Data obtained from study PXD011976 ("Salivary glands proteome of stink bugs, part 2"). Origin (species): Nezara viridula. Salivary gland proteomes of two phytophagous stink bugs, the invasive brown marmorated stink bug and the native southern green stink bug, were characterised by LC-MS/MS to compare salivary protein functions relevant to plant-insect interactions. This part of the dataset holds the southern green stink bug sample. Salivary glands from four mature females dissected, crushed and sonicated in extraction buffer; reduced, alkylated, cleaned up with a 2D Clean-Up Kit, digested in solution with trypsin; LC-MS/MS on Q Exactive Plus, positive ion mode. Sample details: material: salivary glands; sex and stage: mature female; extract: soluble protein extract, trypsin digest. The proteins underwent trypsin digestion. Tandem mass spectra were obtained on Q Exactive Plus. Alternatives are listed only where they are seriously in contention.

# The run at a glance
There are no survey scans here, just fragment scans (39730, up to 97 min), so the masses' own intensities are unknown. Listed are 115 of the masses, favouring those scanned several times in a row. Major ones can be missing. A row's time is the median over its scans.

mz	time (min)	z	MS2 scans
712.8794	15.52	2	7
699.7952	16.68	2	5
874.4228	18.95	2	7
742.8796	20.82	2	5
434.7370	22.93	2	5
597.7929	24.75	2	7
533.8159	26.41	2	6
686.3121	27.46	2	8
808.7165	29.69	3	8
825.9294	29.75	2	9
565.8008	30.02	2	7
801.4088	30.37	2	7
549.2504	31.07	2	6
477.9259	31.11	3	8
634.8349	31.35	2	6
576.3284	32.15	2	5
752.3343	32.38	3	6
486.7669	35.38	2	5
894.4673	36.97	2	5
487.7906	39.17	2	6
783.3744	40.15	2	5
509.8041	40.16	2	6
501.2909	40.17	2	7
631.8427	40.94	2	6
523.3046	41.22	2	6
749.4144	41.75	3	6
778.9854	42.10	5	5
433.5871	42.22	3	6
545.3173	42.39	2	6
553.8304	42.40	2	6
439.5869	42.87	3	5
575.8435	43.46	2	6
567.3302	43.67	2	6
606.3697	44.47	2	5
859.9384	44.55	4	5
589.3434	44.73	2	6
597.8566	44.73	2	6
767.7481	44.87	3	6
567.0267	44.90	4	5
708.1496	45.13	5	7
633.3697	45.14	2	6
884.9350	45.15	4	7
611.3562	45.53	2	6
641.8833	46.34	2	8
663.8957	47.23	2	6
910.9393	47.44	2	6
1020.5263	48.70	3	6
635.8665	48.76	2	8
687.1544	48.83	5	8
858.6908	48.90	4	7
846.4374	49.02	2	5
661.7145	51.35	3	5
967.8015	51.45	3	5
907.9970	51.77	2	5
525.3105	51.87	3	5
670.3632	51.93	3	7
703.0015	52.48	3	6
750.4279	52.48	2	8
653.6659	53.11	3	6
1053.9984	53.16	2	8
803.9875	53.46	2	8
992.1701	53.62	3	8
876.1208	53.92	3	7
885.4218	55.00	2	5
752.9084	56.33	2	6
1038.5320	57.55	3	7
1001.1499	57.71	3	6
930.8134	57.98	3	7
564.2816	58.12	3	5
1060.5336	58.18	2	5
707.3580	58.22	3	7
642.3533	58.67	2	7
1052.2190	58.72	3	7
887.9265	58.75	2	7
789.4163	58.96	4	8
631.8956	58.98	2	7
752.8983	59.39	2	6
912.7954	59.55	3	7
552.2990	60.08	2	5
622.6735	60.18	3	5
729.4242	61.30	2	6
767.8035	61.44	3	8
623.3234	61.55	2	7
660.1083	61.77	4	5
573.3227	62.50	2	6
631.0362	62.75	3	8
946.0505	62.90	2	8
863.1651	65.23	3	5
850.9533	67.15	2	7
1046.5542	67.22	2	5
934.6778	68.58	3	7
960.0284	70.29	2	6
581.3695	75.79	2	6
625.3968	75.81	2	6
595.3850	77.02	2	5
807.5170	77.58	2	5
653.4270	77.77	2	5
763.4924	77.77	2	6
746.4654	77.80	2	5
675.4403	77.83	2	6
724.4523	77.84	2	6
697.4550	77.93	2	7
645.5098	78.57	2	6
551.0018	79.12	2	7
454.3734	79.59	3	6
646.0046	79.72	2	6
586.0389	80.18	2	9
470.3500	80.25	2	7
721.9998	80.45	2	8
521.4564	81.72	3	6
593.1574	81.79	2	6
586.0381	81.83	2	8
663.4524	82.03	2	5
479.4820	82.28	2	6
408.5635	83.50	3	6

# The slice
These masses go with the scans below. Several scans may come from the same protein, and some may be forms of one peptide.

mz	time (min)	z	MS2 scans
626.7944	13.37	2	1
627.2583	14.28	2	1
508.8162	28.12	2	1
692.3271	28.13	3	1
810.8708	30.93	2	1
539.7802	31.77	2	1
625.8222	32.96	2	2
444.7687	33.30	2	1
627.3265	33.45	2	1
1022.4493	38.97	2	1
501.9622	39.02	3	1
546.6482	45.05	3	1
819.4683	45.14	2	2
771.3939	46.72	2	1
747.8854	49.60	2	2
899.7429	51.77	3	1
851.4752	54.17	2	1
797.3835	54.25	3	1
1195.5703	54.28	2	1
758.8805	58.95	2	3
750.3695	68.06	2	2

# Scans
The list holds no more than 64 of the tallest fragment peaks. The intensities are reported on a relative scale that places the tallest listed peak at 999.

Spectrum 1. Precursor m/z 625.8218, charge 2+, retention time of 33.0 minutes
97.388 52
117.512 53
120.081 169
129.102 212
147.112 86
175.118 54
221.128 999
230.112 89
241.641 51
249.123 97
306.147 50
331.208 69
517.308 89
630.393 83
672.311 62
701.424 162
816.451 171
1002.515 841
What each peak is:
175.12: y1+
331.21: y3+
517.31: y5+
630.39: y6+
701.42: y7+
816.45: y8+
1002.52: y10+
249.12: b2+
306.15: b3+
221.13: a2+
120.08: Imm-F
Call: TFGEDALSVGVR
Reliability: 99%
Protein: Hypoxia up-regulated protein 1 (NEZAVI_LOCUS3009, A0A9P0H3Q8)

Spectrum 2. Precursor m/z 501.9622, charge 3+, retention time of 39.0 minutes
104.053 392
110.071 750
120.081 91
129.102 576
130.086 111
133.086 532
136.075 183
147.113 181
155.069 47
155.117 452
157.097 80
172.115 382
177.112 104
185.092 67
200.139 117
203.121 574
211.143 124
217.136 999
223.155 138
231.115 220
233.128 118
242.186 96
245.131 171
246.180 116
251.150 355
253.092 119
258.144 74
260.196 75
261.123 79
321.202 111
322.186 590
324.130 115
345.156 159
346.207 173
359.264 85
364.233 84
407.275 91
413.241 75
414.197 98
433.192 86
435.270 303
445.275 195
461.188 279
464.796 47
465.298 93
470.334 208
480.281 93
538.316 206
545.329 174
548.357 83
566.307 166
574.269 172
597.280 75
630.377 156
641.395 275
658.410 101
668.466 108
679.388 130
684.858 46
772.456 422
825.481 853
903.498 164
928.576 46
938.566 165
What each peak is:
147.11: y1+
260.20: y2+
470.33: y4+
668.47: y6+
928.58: y8+
464.80: y8++
253.09: b2+
324.13: b3+
461.19: b4+
574.27: b5+
129.10: y1-H2O+
130.09: y1-NH3+
242.19: y2-H2O+
433.19: a4+
110.07: Imm-H
136.08: Imm-Y
465.30: y8++ M+1
Call: DHAHIPYVVPLLK picked at isotope +2
Reliability: 80%
Protein: NEDD8-activating enzyme E1 regulatory subunit (NEZAVI_LOCUS1626, A0A9P0H214), if the peptide is right

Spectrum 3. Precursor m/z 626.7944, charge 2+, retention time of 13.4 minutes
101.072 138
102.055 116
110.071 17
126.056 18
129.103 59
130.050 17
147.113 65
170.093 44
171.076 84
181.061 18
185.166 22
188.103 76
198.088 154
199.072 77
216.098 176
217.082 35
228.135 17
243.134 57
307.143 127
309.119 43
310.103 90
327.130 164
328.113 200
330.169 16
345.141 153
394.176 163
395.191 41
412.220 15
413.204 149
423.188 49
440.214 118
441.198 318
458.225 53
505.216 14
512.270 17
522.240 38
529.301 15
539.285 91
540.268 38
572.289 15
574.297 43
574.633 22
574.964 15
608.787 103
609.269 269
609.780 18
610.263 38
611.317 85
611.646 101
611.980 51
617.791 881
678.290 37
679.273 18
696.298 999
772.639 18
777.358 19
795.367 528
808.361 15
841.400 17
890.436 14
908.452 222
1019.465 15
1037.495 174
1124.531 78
What each peak is:
147.11: y1+
307.14: y2+
394.18: y3+
522.24: y4+
609.27: y5+
696.30: y6+
795.37: y7+
908.45: y8+
1037.50: y9+
1124.53: y10+
216.10: b2+
345.14: b3+
458.23: b4+
129.10: y1-H2O+
678.29: y6-H2O+
679.27: y6-NH3+
777.36: y7-H2O+
890.44: y8-H2O+
198.09: b2-H2O+
199.07: b2-NH3+
327.13: b3-H2O+
328.11: b3-NH3+
440.21: b4-H2O+
441.20: b4-NH3+
539.29: b5-H2O+
540.27: b5-NH3+
841.40: b8-H2O+
101.07: a1+
188.10: a2+
617.79: parent-H2O++
217.08: internal SE
243.13: internal EL
102.06: Imm-E
Call: QSELVSSQSC[+57.0215]K
Reliability: 99%
Protein: Transmembrane 9 superfamily member (NEZAVI_LOCUS819, A0A9P0DYZ5)

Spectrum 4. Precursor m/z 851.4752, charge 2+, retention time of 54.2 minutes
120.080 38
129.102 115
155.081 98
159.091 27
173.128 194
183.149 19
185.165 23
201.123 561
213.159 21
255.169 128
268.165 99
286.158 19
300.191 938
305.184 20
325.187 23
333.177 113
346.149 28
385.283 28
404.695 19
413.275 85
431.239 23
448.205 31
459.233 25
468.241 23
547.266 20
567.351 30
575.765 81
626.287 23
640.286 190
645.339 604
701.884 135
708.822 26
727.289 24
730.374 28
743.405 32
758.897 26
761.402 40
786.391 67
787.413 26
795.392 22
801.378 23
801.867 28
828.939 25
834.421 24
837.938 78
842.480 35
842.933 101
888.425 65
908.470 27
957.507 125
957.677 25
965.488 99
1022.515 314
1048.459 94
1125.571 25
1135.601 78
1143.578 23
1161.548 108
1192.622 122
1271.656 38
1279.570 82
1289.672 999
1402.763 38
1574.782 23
What each peak is:
333.18: y3+
448.21: y4+
547.27: y5+
761.40: y7+
908.47: y8+
965.49: y9+
1022.52: y10+
1135.60: y11+
1192.62: y12+
1289.67: y13+
645.34: y13++
1402.76: y14+
701.88: y14++
201.12: b2+
300.19: b3+
413.28: b4+
567.35: b6+
129.10: y1-H2O+
1271.66: y13-H2O+
173.13: a2+
385.28: a4+
155.08: internal PG
185.17: internal LV-CO
213.16: internal LV
268.17: internal LPG
325.19: internal PGIG
120.08: Imm-F
Call: SLVLPGIGGFTIVDGEK
Reliability: 99%
Protein: NEDD8-activating enzyme E1 regulatory subunit (NEZAVI_LOCUS1626, A0A9P0H214)

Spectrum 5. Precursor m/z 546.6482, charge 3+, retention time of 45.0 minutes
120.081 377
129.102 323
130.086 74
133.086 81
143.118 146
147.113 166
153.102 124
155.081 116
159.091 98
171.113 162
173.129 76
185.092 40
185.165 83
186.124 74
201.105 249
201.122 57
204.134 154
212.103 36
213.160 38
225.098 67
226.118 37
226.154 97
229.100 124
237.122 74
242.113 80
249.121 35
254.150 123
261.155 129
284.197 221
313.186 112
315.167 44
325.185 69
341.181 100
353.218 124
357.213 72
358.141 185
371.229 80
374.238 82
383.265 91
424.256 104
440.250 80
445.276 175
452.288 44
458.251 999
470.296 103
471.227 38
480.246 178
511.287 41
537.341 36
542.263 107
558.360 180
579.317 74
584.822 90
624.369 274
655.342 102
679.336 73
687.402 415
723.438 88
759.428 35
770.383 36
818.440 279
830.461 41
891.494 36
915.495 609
What each peak is:
147.11: y1+
261.16: y2+
374.24: y3+
445.28: y4+
558.36: y5+
687.40: y6+
818.44: y7+
915.50: y8+
458.25: y8++
584.82: y11++
171.11: b2+
284.20: b3+
383.27: b4+
470.30: b5+
624.37: b7+
723.44: b8+
129.10: y1-H2O+
130.09: y1-NH3+
357.21: y3-NH3+
153.10: b2-H2O+
452.29: b5-H2O+
143.12: a2+
155.08: internal PG
185.09: internal SP
185.17: internal IV-CO
201.11: internal PM-CO
213.16: internal IV
229.10: internal PM
242.11: internal SPG
254.15: internal PGV
341.18: internal VSPG
358.14: internal PME
371.23: internal AIVS
471.23: internal PMEI
542.26: internal PMEIA
655.34: internal PMEIAL
Call: VAIVSPGVPMEIALNK
Reliability: 99%
Protein: Hypoxia up-regulated protein 1 (NEZAVI_LOCUS3009, A0A9P0H3Q8)

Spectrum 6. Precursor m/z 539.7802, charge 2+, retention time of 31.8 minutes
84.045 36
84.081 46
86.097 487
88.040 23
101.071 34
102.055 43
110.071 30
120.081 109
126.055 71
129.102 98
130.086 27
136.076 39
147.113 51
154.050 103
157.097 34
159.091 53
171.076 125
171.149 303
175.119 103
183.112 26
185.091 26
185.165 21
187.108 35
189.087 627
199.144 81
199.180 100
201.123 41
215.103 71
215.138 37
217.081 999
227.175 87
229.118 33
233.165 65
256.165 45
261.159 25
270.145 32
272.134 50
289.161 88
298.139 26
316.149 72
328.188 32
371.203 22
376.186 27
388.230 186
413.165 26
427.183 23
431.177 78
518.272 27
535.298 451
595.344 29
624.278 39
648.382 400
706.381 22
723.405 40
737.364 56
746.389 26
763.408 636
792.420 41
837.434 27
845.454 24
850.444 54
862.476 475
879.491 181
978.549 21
What each peak is:
175.12: y1+
289.16: y2+
388.23: y3+
535.30: y4+
648.38: y5+
763.41: y6+
862.48: y7+
217.08: b2+
316.15: b3+
431.18: b4+
272.13: y2-NH3+
371.20: y3-NH3+
518.27: y4-NH3+
845.45: y7-NH3+
298.14: b3-H2O+
413.17: b4-H2O+
189.09: a2+
187.11: internal VD-CO
201.12: internal EV-CO
215.10: internal VD
229.12: internal EV
233.17: internal LF-CO
261.16: internal LF
328.19: internal VDL
376.19: internal DLF
84.05: Imm-E-H2O
86.10: Imm-L/I
88.04: Imm-D
102.06: Imm-E
120.08: Imm-F
Call: SEVDLFVNR
Reliability: 99%
Protein: Transmembrane 9 superfamily member (NEZAVI_LOCUS819, A0A9P0DYZ5)

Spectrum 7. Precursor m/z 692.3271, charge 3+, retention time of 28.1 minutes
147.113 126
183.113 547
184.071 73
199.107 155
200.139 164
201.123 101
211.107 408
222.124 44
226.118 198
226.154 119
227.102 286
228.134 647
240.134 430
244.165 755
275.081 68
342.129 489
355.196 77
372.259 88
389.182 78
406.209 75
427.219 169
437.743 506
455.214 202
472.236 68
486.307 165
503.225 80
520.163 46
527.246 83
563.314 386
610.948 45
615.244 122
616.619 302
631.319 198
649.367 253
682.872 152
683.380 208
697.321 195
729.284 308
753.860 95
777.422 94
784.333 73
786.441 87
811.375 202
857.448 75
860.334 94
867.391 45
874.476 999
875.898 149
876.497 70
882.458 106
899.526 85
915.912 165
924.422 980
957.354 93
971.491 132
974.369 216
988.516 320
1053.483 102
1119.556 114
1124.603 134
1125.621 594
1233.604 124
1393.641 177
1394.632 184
What each peak is:
147.11: y1+
244.17: y2+
372.26: y3+
486.31: y4+
649.37: y5+
777.42: y6+
874.48: y7+
437.74: y7++
988.52: y8+
1119.56: y9+
1233.60: y10+
1393.64: y11+
697.32: y11++
753.86: y12++
811.38: y13++
875.90: y14++
924.42: y15++
616.62: y15+++
228.13: b2+
226.15: y2-H2O+
857.45: y7-NH3+
971.49: y8-NH3+
867.39: y14-NH3++
915.91: y15-NH3++
211.11: b2-NH3+
200.14: a2+
199.11: internal PE-CO
226.12: internal PQ
227.10: internal PE
275.08: internal C[+57.0215]N
342.13: internal PED
389.18: internal PQY
406.21: internal YNK
455.21: internal PEDI
503.23: internal NPQY
520.16: internal C[+57.0215]NMN
615.24: internal PEDIC[+57.0215]
631.32: internal PQYNK
729.28: internal PEDIC[+57.0215]N
1394.63: y11+ M+1
Call: LNPEDIC[+57.0215]NMNPQYNKPK
Reliability: 99%
Protein: Transmembrane 9 superfamily member (NEZAVI_LOCUS819, A0A9P0DYZ5)

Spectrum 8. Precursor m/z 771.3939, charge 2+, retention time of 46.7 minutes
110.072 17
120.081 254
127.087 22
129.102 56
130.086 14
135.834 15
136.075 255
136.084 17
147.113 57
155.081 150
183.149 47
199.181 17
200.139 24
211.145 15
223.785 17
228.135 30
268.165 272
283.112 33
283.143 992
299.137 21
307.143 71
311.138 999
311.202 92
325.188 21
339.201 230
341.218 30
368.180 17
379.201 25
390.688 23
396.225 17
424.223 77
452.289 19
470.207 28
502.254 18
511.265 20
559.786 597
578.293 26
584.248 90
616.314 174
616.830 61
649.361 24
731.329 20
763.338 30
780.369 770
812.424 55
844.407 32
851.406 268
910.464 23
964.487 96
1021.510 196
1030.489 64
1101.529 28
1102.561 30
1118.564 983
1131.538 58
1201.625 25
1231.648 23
What each peak is:
147.11: y1+
307.14: y2+
470.21: y3+
584.25: y4+
780.37: y6+
390.69: y6++
851.41: y7+
964.49: y8+
1021.51: y9+
511.27: y9++
1118.56: y10+
559.79: y10++
1231.65: y11+
311.14: b2+
424.22: b3+
578.29: b5+
129.10: y1-H2O+
130.09: y1-NH3+
763.34: y6-NH3+
1101.53: y10-NH3+
283.14: a2+
396.23: a3+
127.09: internal PG-CO
155.08: internal PG
183.15: internal LP-CO
211.15: internal LP
268.17: internal LPG
339.20: internal PGLA
120.08: Imm-F
136.08: Imm-Y
Call: FYLPGLAPVNYC[+57.0215]K
Reliability: 99%
Protein: Transmembrane 9 superfamily member (NEZAVI_LOCUS819, A0A9P0DYZ5)

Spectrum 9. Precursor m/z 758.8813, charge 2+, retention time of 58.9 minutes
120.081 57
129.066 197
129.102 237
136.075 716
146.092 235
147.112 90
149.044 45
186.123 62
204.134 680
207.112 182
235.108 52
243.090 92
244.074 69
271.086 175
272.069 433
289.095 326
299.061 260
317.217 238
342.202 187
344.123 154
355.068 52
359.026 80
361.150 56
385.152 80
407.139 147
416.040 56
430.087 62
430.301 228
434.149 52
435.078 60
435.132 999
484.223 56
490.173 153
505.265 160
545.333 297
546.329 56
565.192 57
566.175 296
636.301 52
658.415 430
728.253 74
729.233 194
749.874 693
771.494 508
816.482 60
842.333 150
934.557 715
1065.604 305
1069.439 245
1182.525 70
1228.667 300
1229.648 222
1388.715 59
What each peak is:
147.11: y1+
204.13: y2+
317.22: y3+
430.30: y4+
545.33: y5+
658.42: y6+
771.49: y7+
934.56: y8+
1065.60: y9+
1228.67: y10+
289.10: b2+
129.10: y1-H2O+
186.12: y2-H2O+
271.09: b2-H2O+
272.07: b2-NH3+
434.15: b3-H2O+
435.13: b3-NH3+
565.19: b4-H2O+
566.18: b4-NH3+
728.25: b5-H2O+
729.23: b5-NH3+
1069.44: b8-H2O+
1182.53: b9-H2O+
749.87: parent-H2O++
342.20: internal LLD
505.27: internal YLLD
136.08: Imm-Y
Call: QC[+57.0215]YMYLLDLLGK
Reliability: 99%
Protein: Hypoxia up-regulated protein 1 (NEZAVI_LOCUS3009, A0A9P0H3Q8)

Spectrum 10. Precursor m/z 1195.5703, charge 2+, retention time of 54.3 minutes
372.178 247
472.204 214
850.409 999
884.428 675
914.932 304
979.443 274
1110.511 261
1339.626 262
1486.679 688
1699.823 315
What each peak is:
884.43: b8+
1110.51: b10+
1339.63: b12+
1486.68: b13+
1699.82: b15+
850.41: b15++
914.93: b16++
979.44: b17++
372.18: internal EEL
472.20: internal NVEE
Call: GTVVFQHDPETQFNVEELVAM
Reliability: 90%
Protein: Hypoxia up-regulated protein 1 (NEZAVI_LOCUS3009, A0A9P0H3Q8)

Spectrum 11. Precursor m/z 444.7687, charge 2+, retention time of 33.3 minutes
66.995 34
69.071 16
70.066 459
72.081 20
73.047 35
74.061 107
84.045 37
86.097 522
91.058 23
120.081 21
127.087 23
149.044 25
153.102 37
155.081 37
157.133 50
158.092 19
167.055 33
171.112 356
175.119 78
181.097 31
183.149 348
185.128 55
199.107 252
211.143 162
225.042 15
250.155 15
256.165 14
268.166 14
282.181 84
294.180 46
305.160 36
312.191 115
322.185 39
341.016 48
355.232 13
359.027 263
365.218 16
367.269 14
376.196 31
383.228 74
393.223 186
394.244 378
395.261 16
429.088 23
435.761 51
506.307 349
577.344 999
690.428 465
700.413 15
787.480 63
What each peak is:
175.12: y1+
322.19: y2+
393.22: y3+
506.31: y4+
577.34: y5+
690.43: y6+
787.48: y7+
394.24: y7++
199.11: b2+
312.19: b3+
383.23: b4+
158.09: y1-NH3+
305.16: y2-NH3+
376.20: y3-NH3+
181.10: b2-H2O+
294.18: b3-H2O+
365.22: b4-H2O+
74.06: a1+
171.11: a2+
355.23: a4+
435.76: parent-H2O++
157.13: internal IA-CO
183.15: internal PI-CO
185.13: internal IA
211.14: internal PI
256.17: internal AIA
282.18: internal PIA
395.26: internal PIAI
70.07: Imm-P
86.10: Imm-L/I
120.08: Imm-F
Call: TPIAIAFR
Reliability: 99%
Protein: Hypoxia up-regulated protein 1 (NEZAVI_LOCUS3009, A0A9P0H3Q8)

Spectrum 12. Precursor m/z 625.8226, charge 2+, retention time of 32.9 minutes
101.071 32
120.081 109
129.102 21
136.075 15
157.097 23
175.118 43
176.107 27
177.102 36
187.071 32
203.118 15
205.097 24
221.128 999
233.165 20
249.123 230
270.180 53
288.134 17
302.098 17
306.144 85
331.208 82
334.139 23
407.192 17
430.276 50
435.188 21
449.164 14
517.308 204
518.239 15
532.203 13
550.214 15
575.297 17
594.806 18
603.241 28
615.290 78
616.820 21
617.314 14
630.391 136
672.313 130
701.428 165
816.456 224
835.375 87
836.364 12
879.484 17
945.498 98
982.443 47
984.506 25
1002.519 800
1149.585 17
Same precursor as scan 1 and at about the same time. Shared peaks include scan 1's b3+, y1+, y3+, y5+, y6+, y7+, y8+ and y10+.
What each peak is:
175.12: y1+
331.21: y3+
430.28: y4+
517.31: y5+
630.39: y6+
701.43: y7+
816.46: y8+
945.50: y9+
1002.52: y10+
1149.59: y11+
575.30: y11++
249.12: b2+
306.14: b3+
435.19: b4+
550.21: b5+
984.51: y10-H2O+
288.13: b3-H2O+
532.20: b5-H2O+
603.24: b6-H2O+
221.13: a2+
407.19: a4+
616.82: parent-H2O++
617.31: parent-NH3++
177.10: internal FG-CO
187.07: internal GE
205.10: internal FG
302.10: internal GED
334.14: internal FGE
449.16: internal FGED
120.08: Imm-F
Call: TFGEDALSVGVR
Reliability: 99%
Protein: Hypoxia up-regulated protein 1 (NEZAVI_LOCUS3009, A0A9P0H3Q8)
Looks chimeric with: GVLFYGPPGC[+57.0215]GK [z=2] - b2+ 157.10, b3+ 270.18, y5+ 518.24, y6+ 615.29, y7+ 672.31, y8+ 835.38, y9+ 982.44

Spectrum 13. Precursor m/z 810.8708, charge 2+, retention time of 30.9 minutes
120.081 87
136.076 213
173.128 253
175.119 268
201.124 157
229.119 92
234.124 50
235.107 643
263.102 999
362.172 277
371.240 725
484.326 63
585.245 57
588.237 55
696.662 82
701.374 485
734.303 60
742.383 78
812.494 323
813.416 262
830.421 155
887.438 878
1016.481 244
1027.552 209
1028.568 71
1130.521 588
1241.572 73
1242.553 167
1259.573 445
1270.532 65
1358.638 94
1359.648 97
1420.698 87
What each peak is:
175.12: y1+
371.24: y3+
484.33: y4+
701.37: y6+
830.42: y7+
887.44: y8+
1016.48: y9+
1130.52: y10+
1259.57: y11+
1358.64: y12+
263.10: b2+
362.17: b3+
734.30: b6+
1241.57: y11-H2O+
1242.55: y11-NH3+
588.24: b5-NH3+
235.11: a2+
201.12: internal VE-CO
229.12: internal VE
120.08: Imm-F
1359.65: y12+ M+1
Call: DFVENEGEGC[+57.0215]LPVR
Reliability: 99%
Protein: NEDD8-activating enzyme E1 regulatory subunit (NEZAVI_LOCUS1626, A0A9P0H214)

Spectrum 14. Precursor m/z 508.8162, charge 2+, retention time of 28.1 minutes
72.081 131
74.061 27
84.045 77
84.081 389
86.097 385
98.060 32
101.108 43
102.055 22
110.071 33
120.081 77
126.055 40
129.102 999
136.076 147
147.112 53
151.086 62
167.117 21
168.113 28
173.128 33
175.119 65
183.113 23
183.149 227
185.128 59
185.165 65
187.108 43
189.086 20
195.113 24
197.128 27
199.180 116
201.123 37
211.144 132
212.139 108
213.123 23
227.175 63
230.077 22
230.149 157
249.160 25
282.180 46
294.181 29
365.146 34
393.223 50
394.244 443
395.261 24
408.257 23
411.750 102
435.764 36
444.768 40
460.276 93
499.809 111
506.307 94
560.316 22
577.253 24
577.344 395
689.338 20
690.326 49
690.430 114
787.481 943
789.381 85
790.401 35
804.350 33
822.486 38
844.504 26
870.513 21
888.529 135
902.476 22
Against scan 11, the neutral mass is about 128.09 Da heavier. The peaks in common include that scan's y1+, y3+, y4+, y5+, y6+, y7+ and y7++.
What each peak is:
175.12: y1+
393.22: y3+
506.31: y4+
577.34: y5+
690.43: y6+
787.48: y7+
394.24: y7++
888.53: y8+
444.77: y8++
230.15: b2+
560.32: y5-NH3+
870.51: y8-H2O+
435.76: y8-H2O++
212.14: b2-H2O+
213.12: b2-NH3+
101.11: a1+
499.81: parent-H2O++
183.15: internal PI-CO
185.13: internal IA
211.14: internal PI
282.18: internal PIA
395.26: internal PIAI
74.06: Imm-T
84.08: Imm-K-NH3
86.10: Imm-L/I
120.08: Imm-F
Call: KTPIAIAFR
Reliability: 99%
Protein: Hypoxia up-regulated protein 1 (NEZAVI_LOCUS3009, A0A9P0H3Q8)

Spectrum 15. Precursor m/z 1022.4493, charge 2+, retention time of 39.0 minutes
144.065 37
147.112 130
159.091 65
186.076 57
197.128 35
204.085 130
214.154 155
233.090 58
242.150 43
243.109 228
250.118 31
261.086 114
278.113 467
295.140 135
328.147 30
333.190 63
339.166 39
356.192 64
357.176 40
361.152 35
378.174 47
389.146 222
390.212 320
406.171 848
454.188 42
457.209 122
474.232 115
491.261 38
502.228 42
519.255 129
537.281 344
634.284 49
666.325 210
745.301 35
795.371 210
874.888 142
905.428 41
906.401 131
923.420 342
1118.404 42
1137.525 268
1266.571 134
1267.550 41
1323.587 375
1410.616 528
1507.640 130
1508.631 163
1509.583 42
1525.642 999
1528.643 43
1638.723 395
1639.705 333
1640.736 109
What each peak is:
147.11: y1+
333.19: y2+
390.21: y3+
537.28: y4+
666.33: y5+
795.37: y6+
923.42: y7+
1137.53: y9+
1266.57: y10+
1323.59: y11+
1410.62: y12+
1525.64: y13+
1638.72: y14+
278.11: b2+
406.17: b3+
519.26: b4+
634.28: b5+
1507.64: b13+
905.43: y7-H2O+
906.40: y7-NH3+
1508.63: y13-NH3+
874.89: y15-H2O++
261.09: b2-NH3+
389.15: b3-NH3+
502.23: b4-NH3+
250.12: a2+
378.17: a3+
491.26: a4+
214.15: internal QI-CO
242.15: internal QI
243.11: internal NQ
356.19: internal NQI
357.18: internal QID
159.09: Imm-W
Call: YNQIDSGEDVQEEFGWK
Reliability: 99%
Protein: Transmembrane 9 superfamily member (NEZAVI_LOCUS819, A0A9P0DYZ5)

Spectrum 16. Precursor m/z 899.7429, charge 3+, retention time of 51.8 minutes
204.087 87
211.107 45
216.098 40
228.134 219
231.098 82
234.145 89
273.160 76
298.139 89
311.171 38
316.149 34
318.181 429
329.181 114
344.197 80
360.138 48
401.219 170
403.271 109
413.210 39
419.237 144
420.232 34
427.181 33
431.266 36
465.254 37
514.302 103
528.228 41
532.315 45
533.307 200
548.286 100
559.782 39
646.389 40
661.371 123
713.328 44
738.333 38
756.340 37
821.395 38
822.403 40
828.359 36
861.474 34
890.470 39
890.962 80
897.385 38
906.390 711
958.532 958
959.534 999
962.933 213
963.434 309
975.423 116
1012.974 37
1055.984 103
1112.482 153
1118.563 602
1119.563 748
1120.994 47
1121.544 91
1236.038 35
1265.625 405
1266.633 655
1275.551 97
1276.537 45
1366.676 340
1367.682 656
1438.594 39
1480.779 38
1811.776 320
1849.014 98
What each peak is:
234.15: y2+
713.33: y6+
828.36: y7+
975.42: y8+
1112.48: y9+
1275.55: y10+
1811.78: y14+
906.39: y14++
962.93: y15++
1055.98: y17++
228.13: b2+
329.18: b3+
897.39: y14-H2O++
211.11: b2-NH3+
311.17: b3-H2O+
756.34: b7-NH3+
298.14: internal ESV-H2O
316.15: internal ESV
360.14: internal TEE
963.43: y15++ M+1
Call: LNTEESVIPFEYYHFDFC[+57.0215]TASK
Reliability: 99%
Protein: Transmembrane 9 superfamily member (NEZAVI_LOCUS819, A0A9P0DYZ5)
Looks chimeric with: LGFLTFC[+57.0215]PTNLGTTVR [z=2] - b3+ 318.18, b4+ 431.27, b5+ 532.32, y5+ 533.31, y6+ 646.39, y8+ 861.47, y9+ 958.53, y10+ 1118.56, y11+ 1265.63, y12+ 1366.68

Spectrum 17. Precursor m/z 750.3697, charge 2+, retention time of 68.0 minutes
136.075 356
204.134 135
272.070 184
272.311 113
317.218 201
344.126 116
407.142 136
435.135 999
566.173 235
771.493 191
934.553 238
Against scan 9, the neutral mass is about 17.02 Da lighter. Recurring here: scan 9's y2+, y3+, y7+ and y8+. Shifted by that mass: scan 9's b2+ to 272.07.
What each peak is:
204.13: y2+
317.22: y3+
771.49: y7+
934.55: y8+
272.07: b2+
435.14: b3+
566.17: b4+
407.14: a3+
136.08: Imm-Y
Call: [-17.0265]-QC[+57.0215]YMYLLDLLGK
Reliability: 99%
Protein: Hypoxia up-regulated protein 1 (NEZAVI_LOCUS3009, A0A9P0H3Q8)

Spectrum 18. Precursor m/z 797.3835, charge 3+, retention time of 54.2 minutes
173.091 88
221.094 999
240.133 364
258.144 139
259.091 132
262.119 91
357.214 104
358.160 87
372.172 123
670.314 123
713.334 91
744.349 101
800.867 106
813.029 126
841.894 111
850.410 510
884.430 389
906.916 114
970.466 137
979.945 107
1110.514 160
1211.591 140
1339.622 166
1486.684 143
Same neutral mass as scan 10, in a different charge state and at about the same time. Shared peaks include that scan's b8+, b10+, b12+, b13+ and b15++.
What each peak is:
221.09: y2+
258.14: b3+
357.21: b4+
884.43: b8+
1110.51: b10+
1211.59: b11+
1339.62: b12+
670.31: b12++
1486.68: b13+
800.87: b14++
850.41: b15++
240.13: b3-H2O+
841.89: b15-NH3++
259.09: internal EE
262.12: internal FN
358.16: internal VEE
372.17: internal EEL
Call: GTVVFQHDPETQFNVEELVAM
Reliability: 99%
Protein: Hypoxia up-regulated protein 1 (NEZAVI_LOCUS3009, A0A9P0H3Q8)

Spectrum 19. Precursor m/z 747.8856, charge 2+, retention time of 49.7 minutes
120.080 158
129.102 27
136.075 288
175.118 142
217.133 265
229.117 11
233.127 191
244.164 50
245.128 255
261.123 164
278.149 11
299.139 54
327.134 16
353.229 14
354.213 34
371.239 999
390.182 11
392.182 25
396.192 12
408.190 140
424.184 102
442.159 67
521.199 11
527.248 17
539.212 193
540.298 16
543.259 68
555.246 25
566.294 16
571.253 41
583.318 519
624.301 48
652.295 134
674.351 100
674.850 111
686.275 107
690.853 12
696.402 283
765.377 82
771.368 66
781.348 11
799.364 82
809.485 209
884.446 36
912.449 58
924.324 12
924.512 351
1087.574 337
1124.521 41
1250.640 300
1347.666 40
What each peak is:
175.12: y1+
371.24: y3+
583.32: y5+
696.40: y6+
809.49: y7+
924.51: y8+
1087.57: y9+
1250.64: y10+
674.35: y11++
245.13: b2+
408.19: b3+
571.25: b4+
686.28: b5+
799.36: b6+
912.45: b7+
1124.52: b9+
353.23: y3-H2O+
354.21: y3-NH3+
566.29: y5-NH3+
390.18: b3-H2O+
781.35: b6-H2O+
217.13: a2+
543.26: a4+
771.37: a6+
884.45: a7+
229.12: internal DI
233.13: internal PY-CO
261.12: internal PY
299.14: internal YY-CO
327.13: internal YY
392.18: internal YDI
424.18: internal PYY
442.16: internal YYD
539.21: internal PYYD
555.25: internal YYDI
652.30: internal PYYDI
765.38: internal PYYDII
120.08: Imm-F
136.08: Imm-Y
674.85: y11++ M+1
Call: FPYYDIIPDPVR
Reliability: 99%
Protein: Hypoxia up-regulated protein 1 (NEZAVI_LOCUS3009, A0A9P0H3Q8)

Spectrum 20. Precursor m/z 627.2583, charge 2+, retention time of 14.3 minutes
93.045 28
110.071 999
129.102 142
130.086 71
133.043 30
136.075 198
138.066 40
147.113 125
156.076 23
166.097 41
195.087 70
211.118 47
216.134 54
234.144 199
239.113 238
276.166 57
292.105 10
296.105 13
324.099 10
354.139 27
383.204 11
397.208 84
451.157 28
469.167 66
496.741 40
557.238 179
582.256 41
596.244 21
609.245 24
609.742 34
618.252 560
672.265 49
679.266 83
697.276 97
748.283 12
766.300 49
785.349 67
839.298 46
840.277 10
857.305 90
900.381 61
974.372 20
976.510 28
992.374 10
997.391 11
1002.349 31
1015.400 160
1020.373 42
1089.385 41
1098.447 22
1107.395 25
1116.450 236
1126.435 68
What each peak is:
147.11: y1+
234.14: y2+
397.21: y3+
557.24: y4+
672.27: y5+
785.35: y6+
900.38: y7+
1015.40: y8+
1116.45: y9+
239.11: b2+
354.14: b3+
469.17: b4+
582.26: b5+
697.28: b6+
857.31: b7+
1020.37: b8+
1107.40: b9+
129.10: y1-H2O+
130.09: y1-NH3+
216.13: y2-H2O+
997.39: y8-H2O+
1098.45: y9-H2O+
451.16: b4-H2O+
679.27: b6-H2O+
839.30: b7-H2O+
1002.35: b8-H2O+
1089.39: b9-H2O+
211.12: a2+
992.37: a8+
618.25: parent-H2O++
296.11: internal C[+57.0215]Y-CO
324.10: internal C[+57.0215]Y
110.07: Imm-H
133.04: Imm-C(cam)
136.08: Imm-Y
Call: HTDDLDC[+57.0215]YSK
Reliability: 99%
Protein: Transmembrane 9 superfamily member (NEZAVI_LOCUS819, A0A9P0DYZ5)

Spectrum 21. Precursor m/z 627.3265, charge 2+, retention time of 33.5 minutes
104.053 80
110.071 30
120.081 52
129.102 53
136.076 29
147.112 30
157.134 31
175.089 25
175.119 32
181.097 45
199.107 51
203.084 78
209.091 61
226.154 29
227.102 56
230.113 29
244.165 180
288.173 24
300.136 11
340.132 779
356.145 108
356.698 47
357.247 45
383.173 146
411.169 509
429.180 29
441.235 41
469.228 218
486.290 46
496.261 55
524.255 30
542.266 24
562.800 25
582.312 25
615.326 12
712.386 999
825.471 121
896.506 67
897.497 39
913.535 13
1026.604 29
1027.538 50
What each peak is:
147.11: y1+
244.17: y2+
357.25: y3+
486.29: y4+
615.33: y5+
712.39: y6+
356.70: y6++
825.47: y7+
896.51: y8+
1027.54: y9+
562.80: y10++
227.10: b2+
429.18: b4+
542.27: b5+
129.10: y1-H2O+
226.15: y2-H2O+
209.09: b2-H2O+
340.13: b3-H2O+
411.17: b4-H2O+
524.26: b5-H2O+
199.11: a2+
175.09: internal MA-CO
203.08: internal MA
300.14: internal PMA
356.15: internal PEE
469.23: internal IPEE
104.05: Imm-M
Call: EPMAIPEELPK
Reliability: 99%
Protein: Transmembrane 9 superfamily member (NEZAVI_LOCUS819, A0A9P0DYZ5)

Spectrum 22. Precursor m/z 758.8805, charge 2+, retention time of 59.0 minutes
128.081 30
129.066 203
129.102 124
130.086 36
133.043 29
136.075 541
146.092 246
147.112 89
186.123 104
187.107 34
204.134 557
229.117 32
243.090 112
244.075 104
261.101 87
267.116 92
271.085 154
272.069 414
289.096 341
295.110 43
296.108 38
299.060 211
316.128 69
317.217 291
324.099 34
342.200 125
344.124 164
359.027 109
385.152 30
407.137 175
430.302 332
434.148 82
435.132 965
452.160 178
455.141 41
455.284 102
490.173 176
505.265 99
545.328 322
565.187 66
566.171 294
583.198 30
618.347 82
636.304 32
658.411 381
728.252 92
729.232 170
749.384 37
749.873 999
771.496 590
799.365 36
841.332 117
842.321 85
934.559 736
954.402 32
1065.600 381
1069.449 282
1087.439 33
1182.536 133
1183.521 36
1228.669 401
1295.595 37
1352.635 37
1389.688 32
The same precursor as scan 9 and at about the same time. Recurring here: that scan's y3+, y4+, y5+, y6+, y7+, y8+, y9+ and y10+.
What each peak is:
147.11: y1+
204.13: y2+
317.22: y3+
430.30: y4+
545.33: y5+
658.41: y6+
771.50: y7+
934.56: y8+
1065.60: y9+
1228.67: y10+
289.10: b2+
452.16: b3+
583.20: b4+
129.10: y1-H2O+
130.09: y1-NH3+
186.12: y2-H2O+
187.11: y2-NH3+
271.09: b2-H2O+
272.07: b2-NH3+
434.15: b3-H2O+
435.13: b3-NH3+
565.19: b4-H2O+
566.17: b4-NH3+
728.25: b5-H2O+
729.23: b5-NH3+
841.33: b6-H2O+
842.32: b6-NH3+
1069.45: b8-H2O+
1182.54: b9-H2O+
1183.52: b9-NH3+
1352.64: b11-H2O+
261.10: a2+
749.87: parent-H2O++
229.12: internal LD
267.12: internal YM-CO
295.11: internal YM
296.11: internal C[+57.0215]Y-CO
324.10: internal C[+57.0215]Y
342.20: internal LLD
455.14: internal C[+57.0215]YM
455.28: internal LLDL
505.27: internal YLLD
133.04: Imm-C(cam)
136.08: Imm-Y
Call: QC[+57.0215]YMYLLDLLGK
Reliability: 99%
Protein: Hypoxia up-regulated protein 1 (NEZAVI_LOCUS3009, A0A9P0H3Q8)

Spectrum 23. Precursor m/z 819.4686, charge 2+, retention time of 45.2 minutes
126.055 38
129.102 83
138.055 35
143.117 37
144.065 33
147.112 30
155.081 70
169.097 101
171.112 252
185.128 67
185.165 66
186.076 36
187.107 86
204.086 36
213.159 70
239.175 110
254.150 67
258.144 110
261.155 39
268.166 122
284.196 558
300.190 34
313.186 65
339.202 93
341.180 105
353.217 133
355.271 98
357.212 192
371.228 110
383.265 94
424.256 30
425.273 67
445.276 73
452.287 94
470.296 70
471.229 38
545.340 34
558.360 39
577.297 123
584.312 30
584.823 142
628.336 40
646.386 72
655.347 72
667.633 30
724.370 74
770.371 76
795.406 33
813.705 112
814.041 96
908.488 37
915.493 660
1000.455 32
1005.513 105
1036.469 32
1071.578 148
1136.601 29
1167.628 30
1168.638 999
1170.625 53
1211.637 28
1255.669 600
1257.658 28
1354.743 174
The same neutral mass as scan 5, in a different charge state and at about the same time. Recurring here: scan 5's b4+, b5+, y1+, y2+, y4+, y5+, y8+ and y11++.
What each peak is:
147.11: y1+
261.16: y2+
445.28: y4+
558.36: y5+
915.49: y8+
1071.58: y10+
1168.64: y11+
584.82: y11++
1255.67: y12+
628.34: y12++
1354.74: y13+
171.11: b2+
284.20: b3+
383.27: b4+
470.30: b5+
129.10: y1-H2O+
357.21: y3-NH3+
452.29: b5-H2O+
143.12: a2+
355.27: a4+
155.08: internal PG
169.10: internal VS-H2O
185.13: internal AI
185.17: internal IV-CO
187.11: internal VS
213.16: internal IV
254.15: internal PGV
300.19: internal IVS
341.18: internal VSPG
371.23: internal AIVS
471.23: internal PMEI
655.35: internal PMEIAL
Call: VAIVSPGVPMEIALNK
Reliability: 99%
Protein: Hypoxia up-regulated protein 1 (NEZAVI_LOCUS3009, A0A9P0H3Q8)

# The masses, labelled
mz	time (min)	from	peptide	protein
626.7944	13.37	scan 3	QSELVSSQSC[+57.0215]K	Transmembrane 9 superfamily member (A0A9P0DYZ5)
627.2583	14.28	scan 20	HTDDLDC[+57.0215]YSK	Transmembrane 9 superfamily member (A0A9P0DYZ5)
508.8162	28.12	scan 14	KTPIAIAFR	Hypoxia up-regulated protein 1 (A0A9P0H3Q8)
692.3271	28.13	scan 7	LNPEDIC[+57.0215]NMNPQYNKPK	Transmembrane 9 superfamily member (A0A9P0DYZ5)
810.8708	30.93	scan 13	DFVENEGEGC[+57.0215]LPVR	NEDD8-activating enzyme E1 regulatory subunit (A0A9P0H214)
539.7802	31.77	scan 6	SEVDLFVNR	Transmembrane 9 superfamily member (A0A9P0DYZ5)
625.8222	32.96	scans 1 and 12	TFGEDALSVGVR	Hypoxia up-regulated protein 1 (A0A9P0H3Q8)
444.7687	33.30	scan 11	TPIAIAFR	Hypoxia up-regulated protein 1 (A0A9P0H3Q8)
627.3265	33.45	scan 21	EPMAIPEELPK	Transmembrane 9 superfamily member (A0A9P0DYZ5)
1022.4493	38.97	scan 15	YNQIDSGEDVQEEFGWK	Transmembrane 9 superfamily member (A0A9P0DYZ5)
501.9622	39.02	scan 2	DHAHIPYVVPLLK picked at isotope +2 (uncertain)	NEDD8-activating enzyme E1 regulatory subunit (A0A9P0H214), if the peptide is right
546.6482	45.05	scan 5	VAIVSPGVPMEIALNK	Hypoxia up-regulated protein 1 (A0A9P0H3Q8)
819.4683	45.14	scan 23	VAIVSPGVPMEIALNK	Hypoxia up-regulated protein 1 (A0A9P0H3Q8)
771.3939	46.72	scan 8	FYLPGLAPVNYC[+57.0215]K	Transmembrane 9 superfamily member (A0A9P0DYZ5)
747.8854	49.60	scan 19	FPYYDIIPDPVR	Hypoxia up-regulated protein 1 (A0A9P0H3Q8)
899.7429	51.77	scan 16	LNTEESVIPFEYYHFDFC[+57.0215]TASK	Transmembrane 9 superfamily member (A0A9P0DYZ5)
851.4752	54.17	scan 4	SLVLPGIGGFTIVDGEK	NEDD8-activating enzyme E1 regulatory subunit (A0A9P0H214)
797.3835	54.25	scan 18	GTVVFQHDPETQFNVEELVAM	Hypoxia up-regulated protein 1 (A0A9P0H3Q8)
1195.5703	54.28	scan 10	GTVVFQHDPETQFNVEELVAM	Hypoxia up-regulated protein 1 (A0A9P0H3Q8)
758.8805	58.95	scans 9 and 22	QC[+57.0215]YMYLLDLLGK	Hypoxia up-regulated protein 1 (A0A9P0H3Q8)
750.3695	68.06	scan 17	[-17.0265]-QC[+57.0215]YMYLLDLLGK	Hypoxia up-regulated protein 1 (A0A9P0H3Q8)

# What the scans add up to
- Scans 1, 5, 9, 10, 11, 12, 14, 17, 18, 19, 22 and 23: 7 peptides of Hypoxia up-regulated protein 1 (NEZAVI_LOCUS3009, A0A9P0H3Q8). These scans cover residues 37-52, 57-65, 70-81, 85-96 and 110-142 of its 959 residues.
- Scans 3, 6, 7, 8, 15, 16, 20 and 21: 8 peptides of Transmembrane 9 superfamily member (NEZAVI_LOCUS819, A0A9P0DYZ5). These scans cover residues 27-81, 182-198, 243-263 and 335-351 of its 665 residues.
- Scans 4 and 13: 2 peptides of NEDD8-activating enzyme E1 regulatory subunit (NEZAVI_LOCUS1626, A0A9P0H214). These scans cover residues 53-69 and 318-331 of its 537 residues. Scan 2 may belong here too.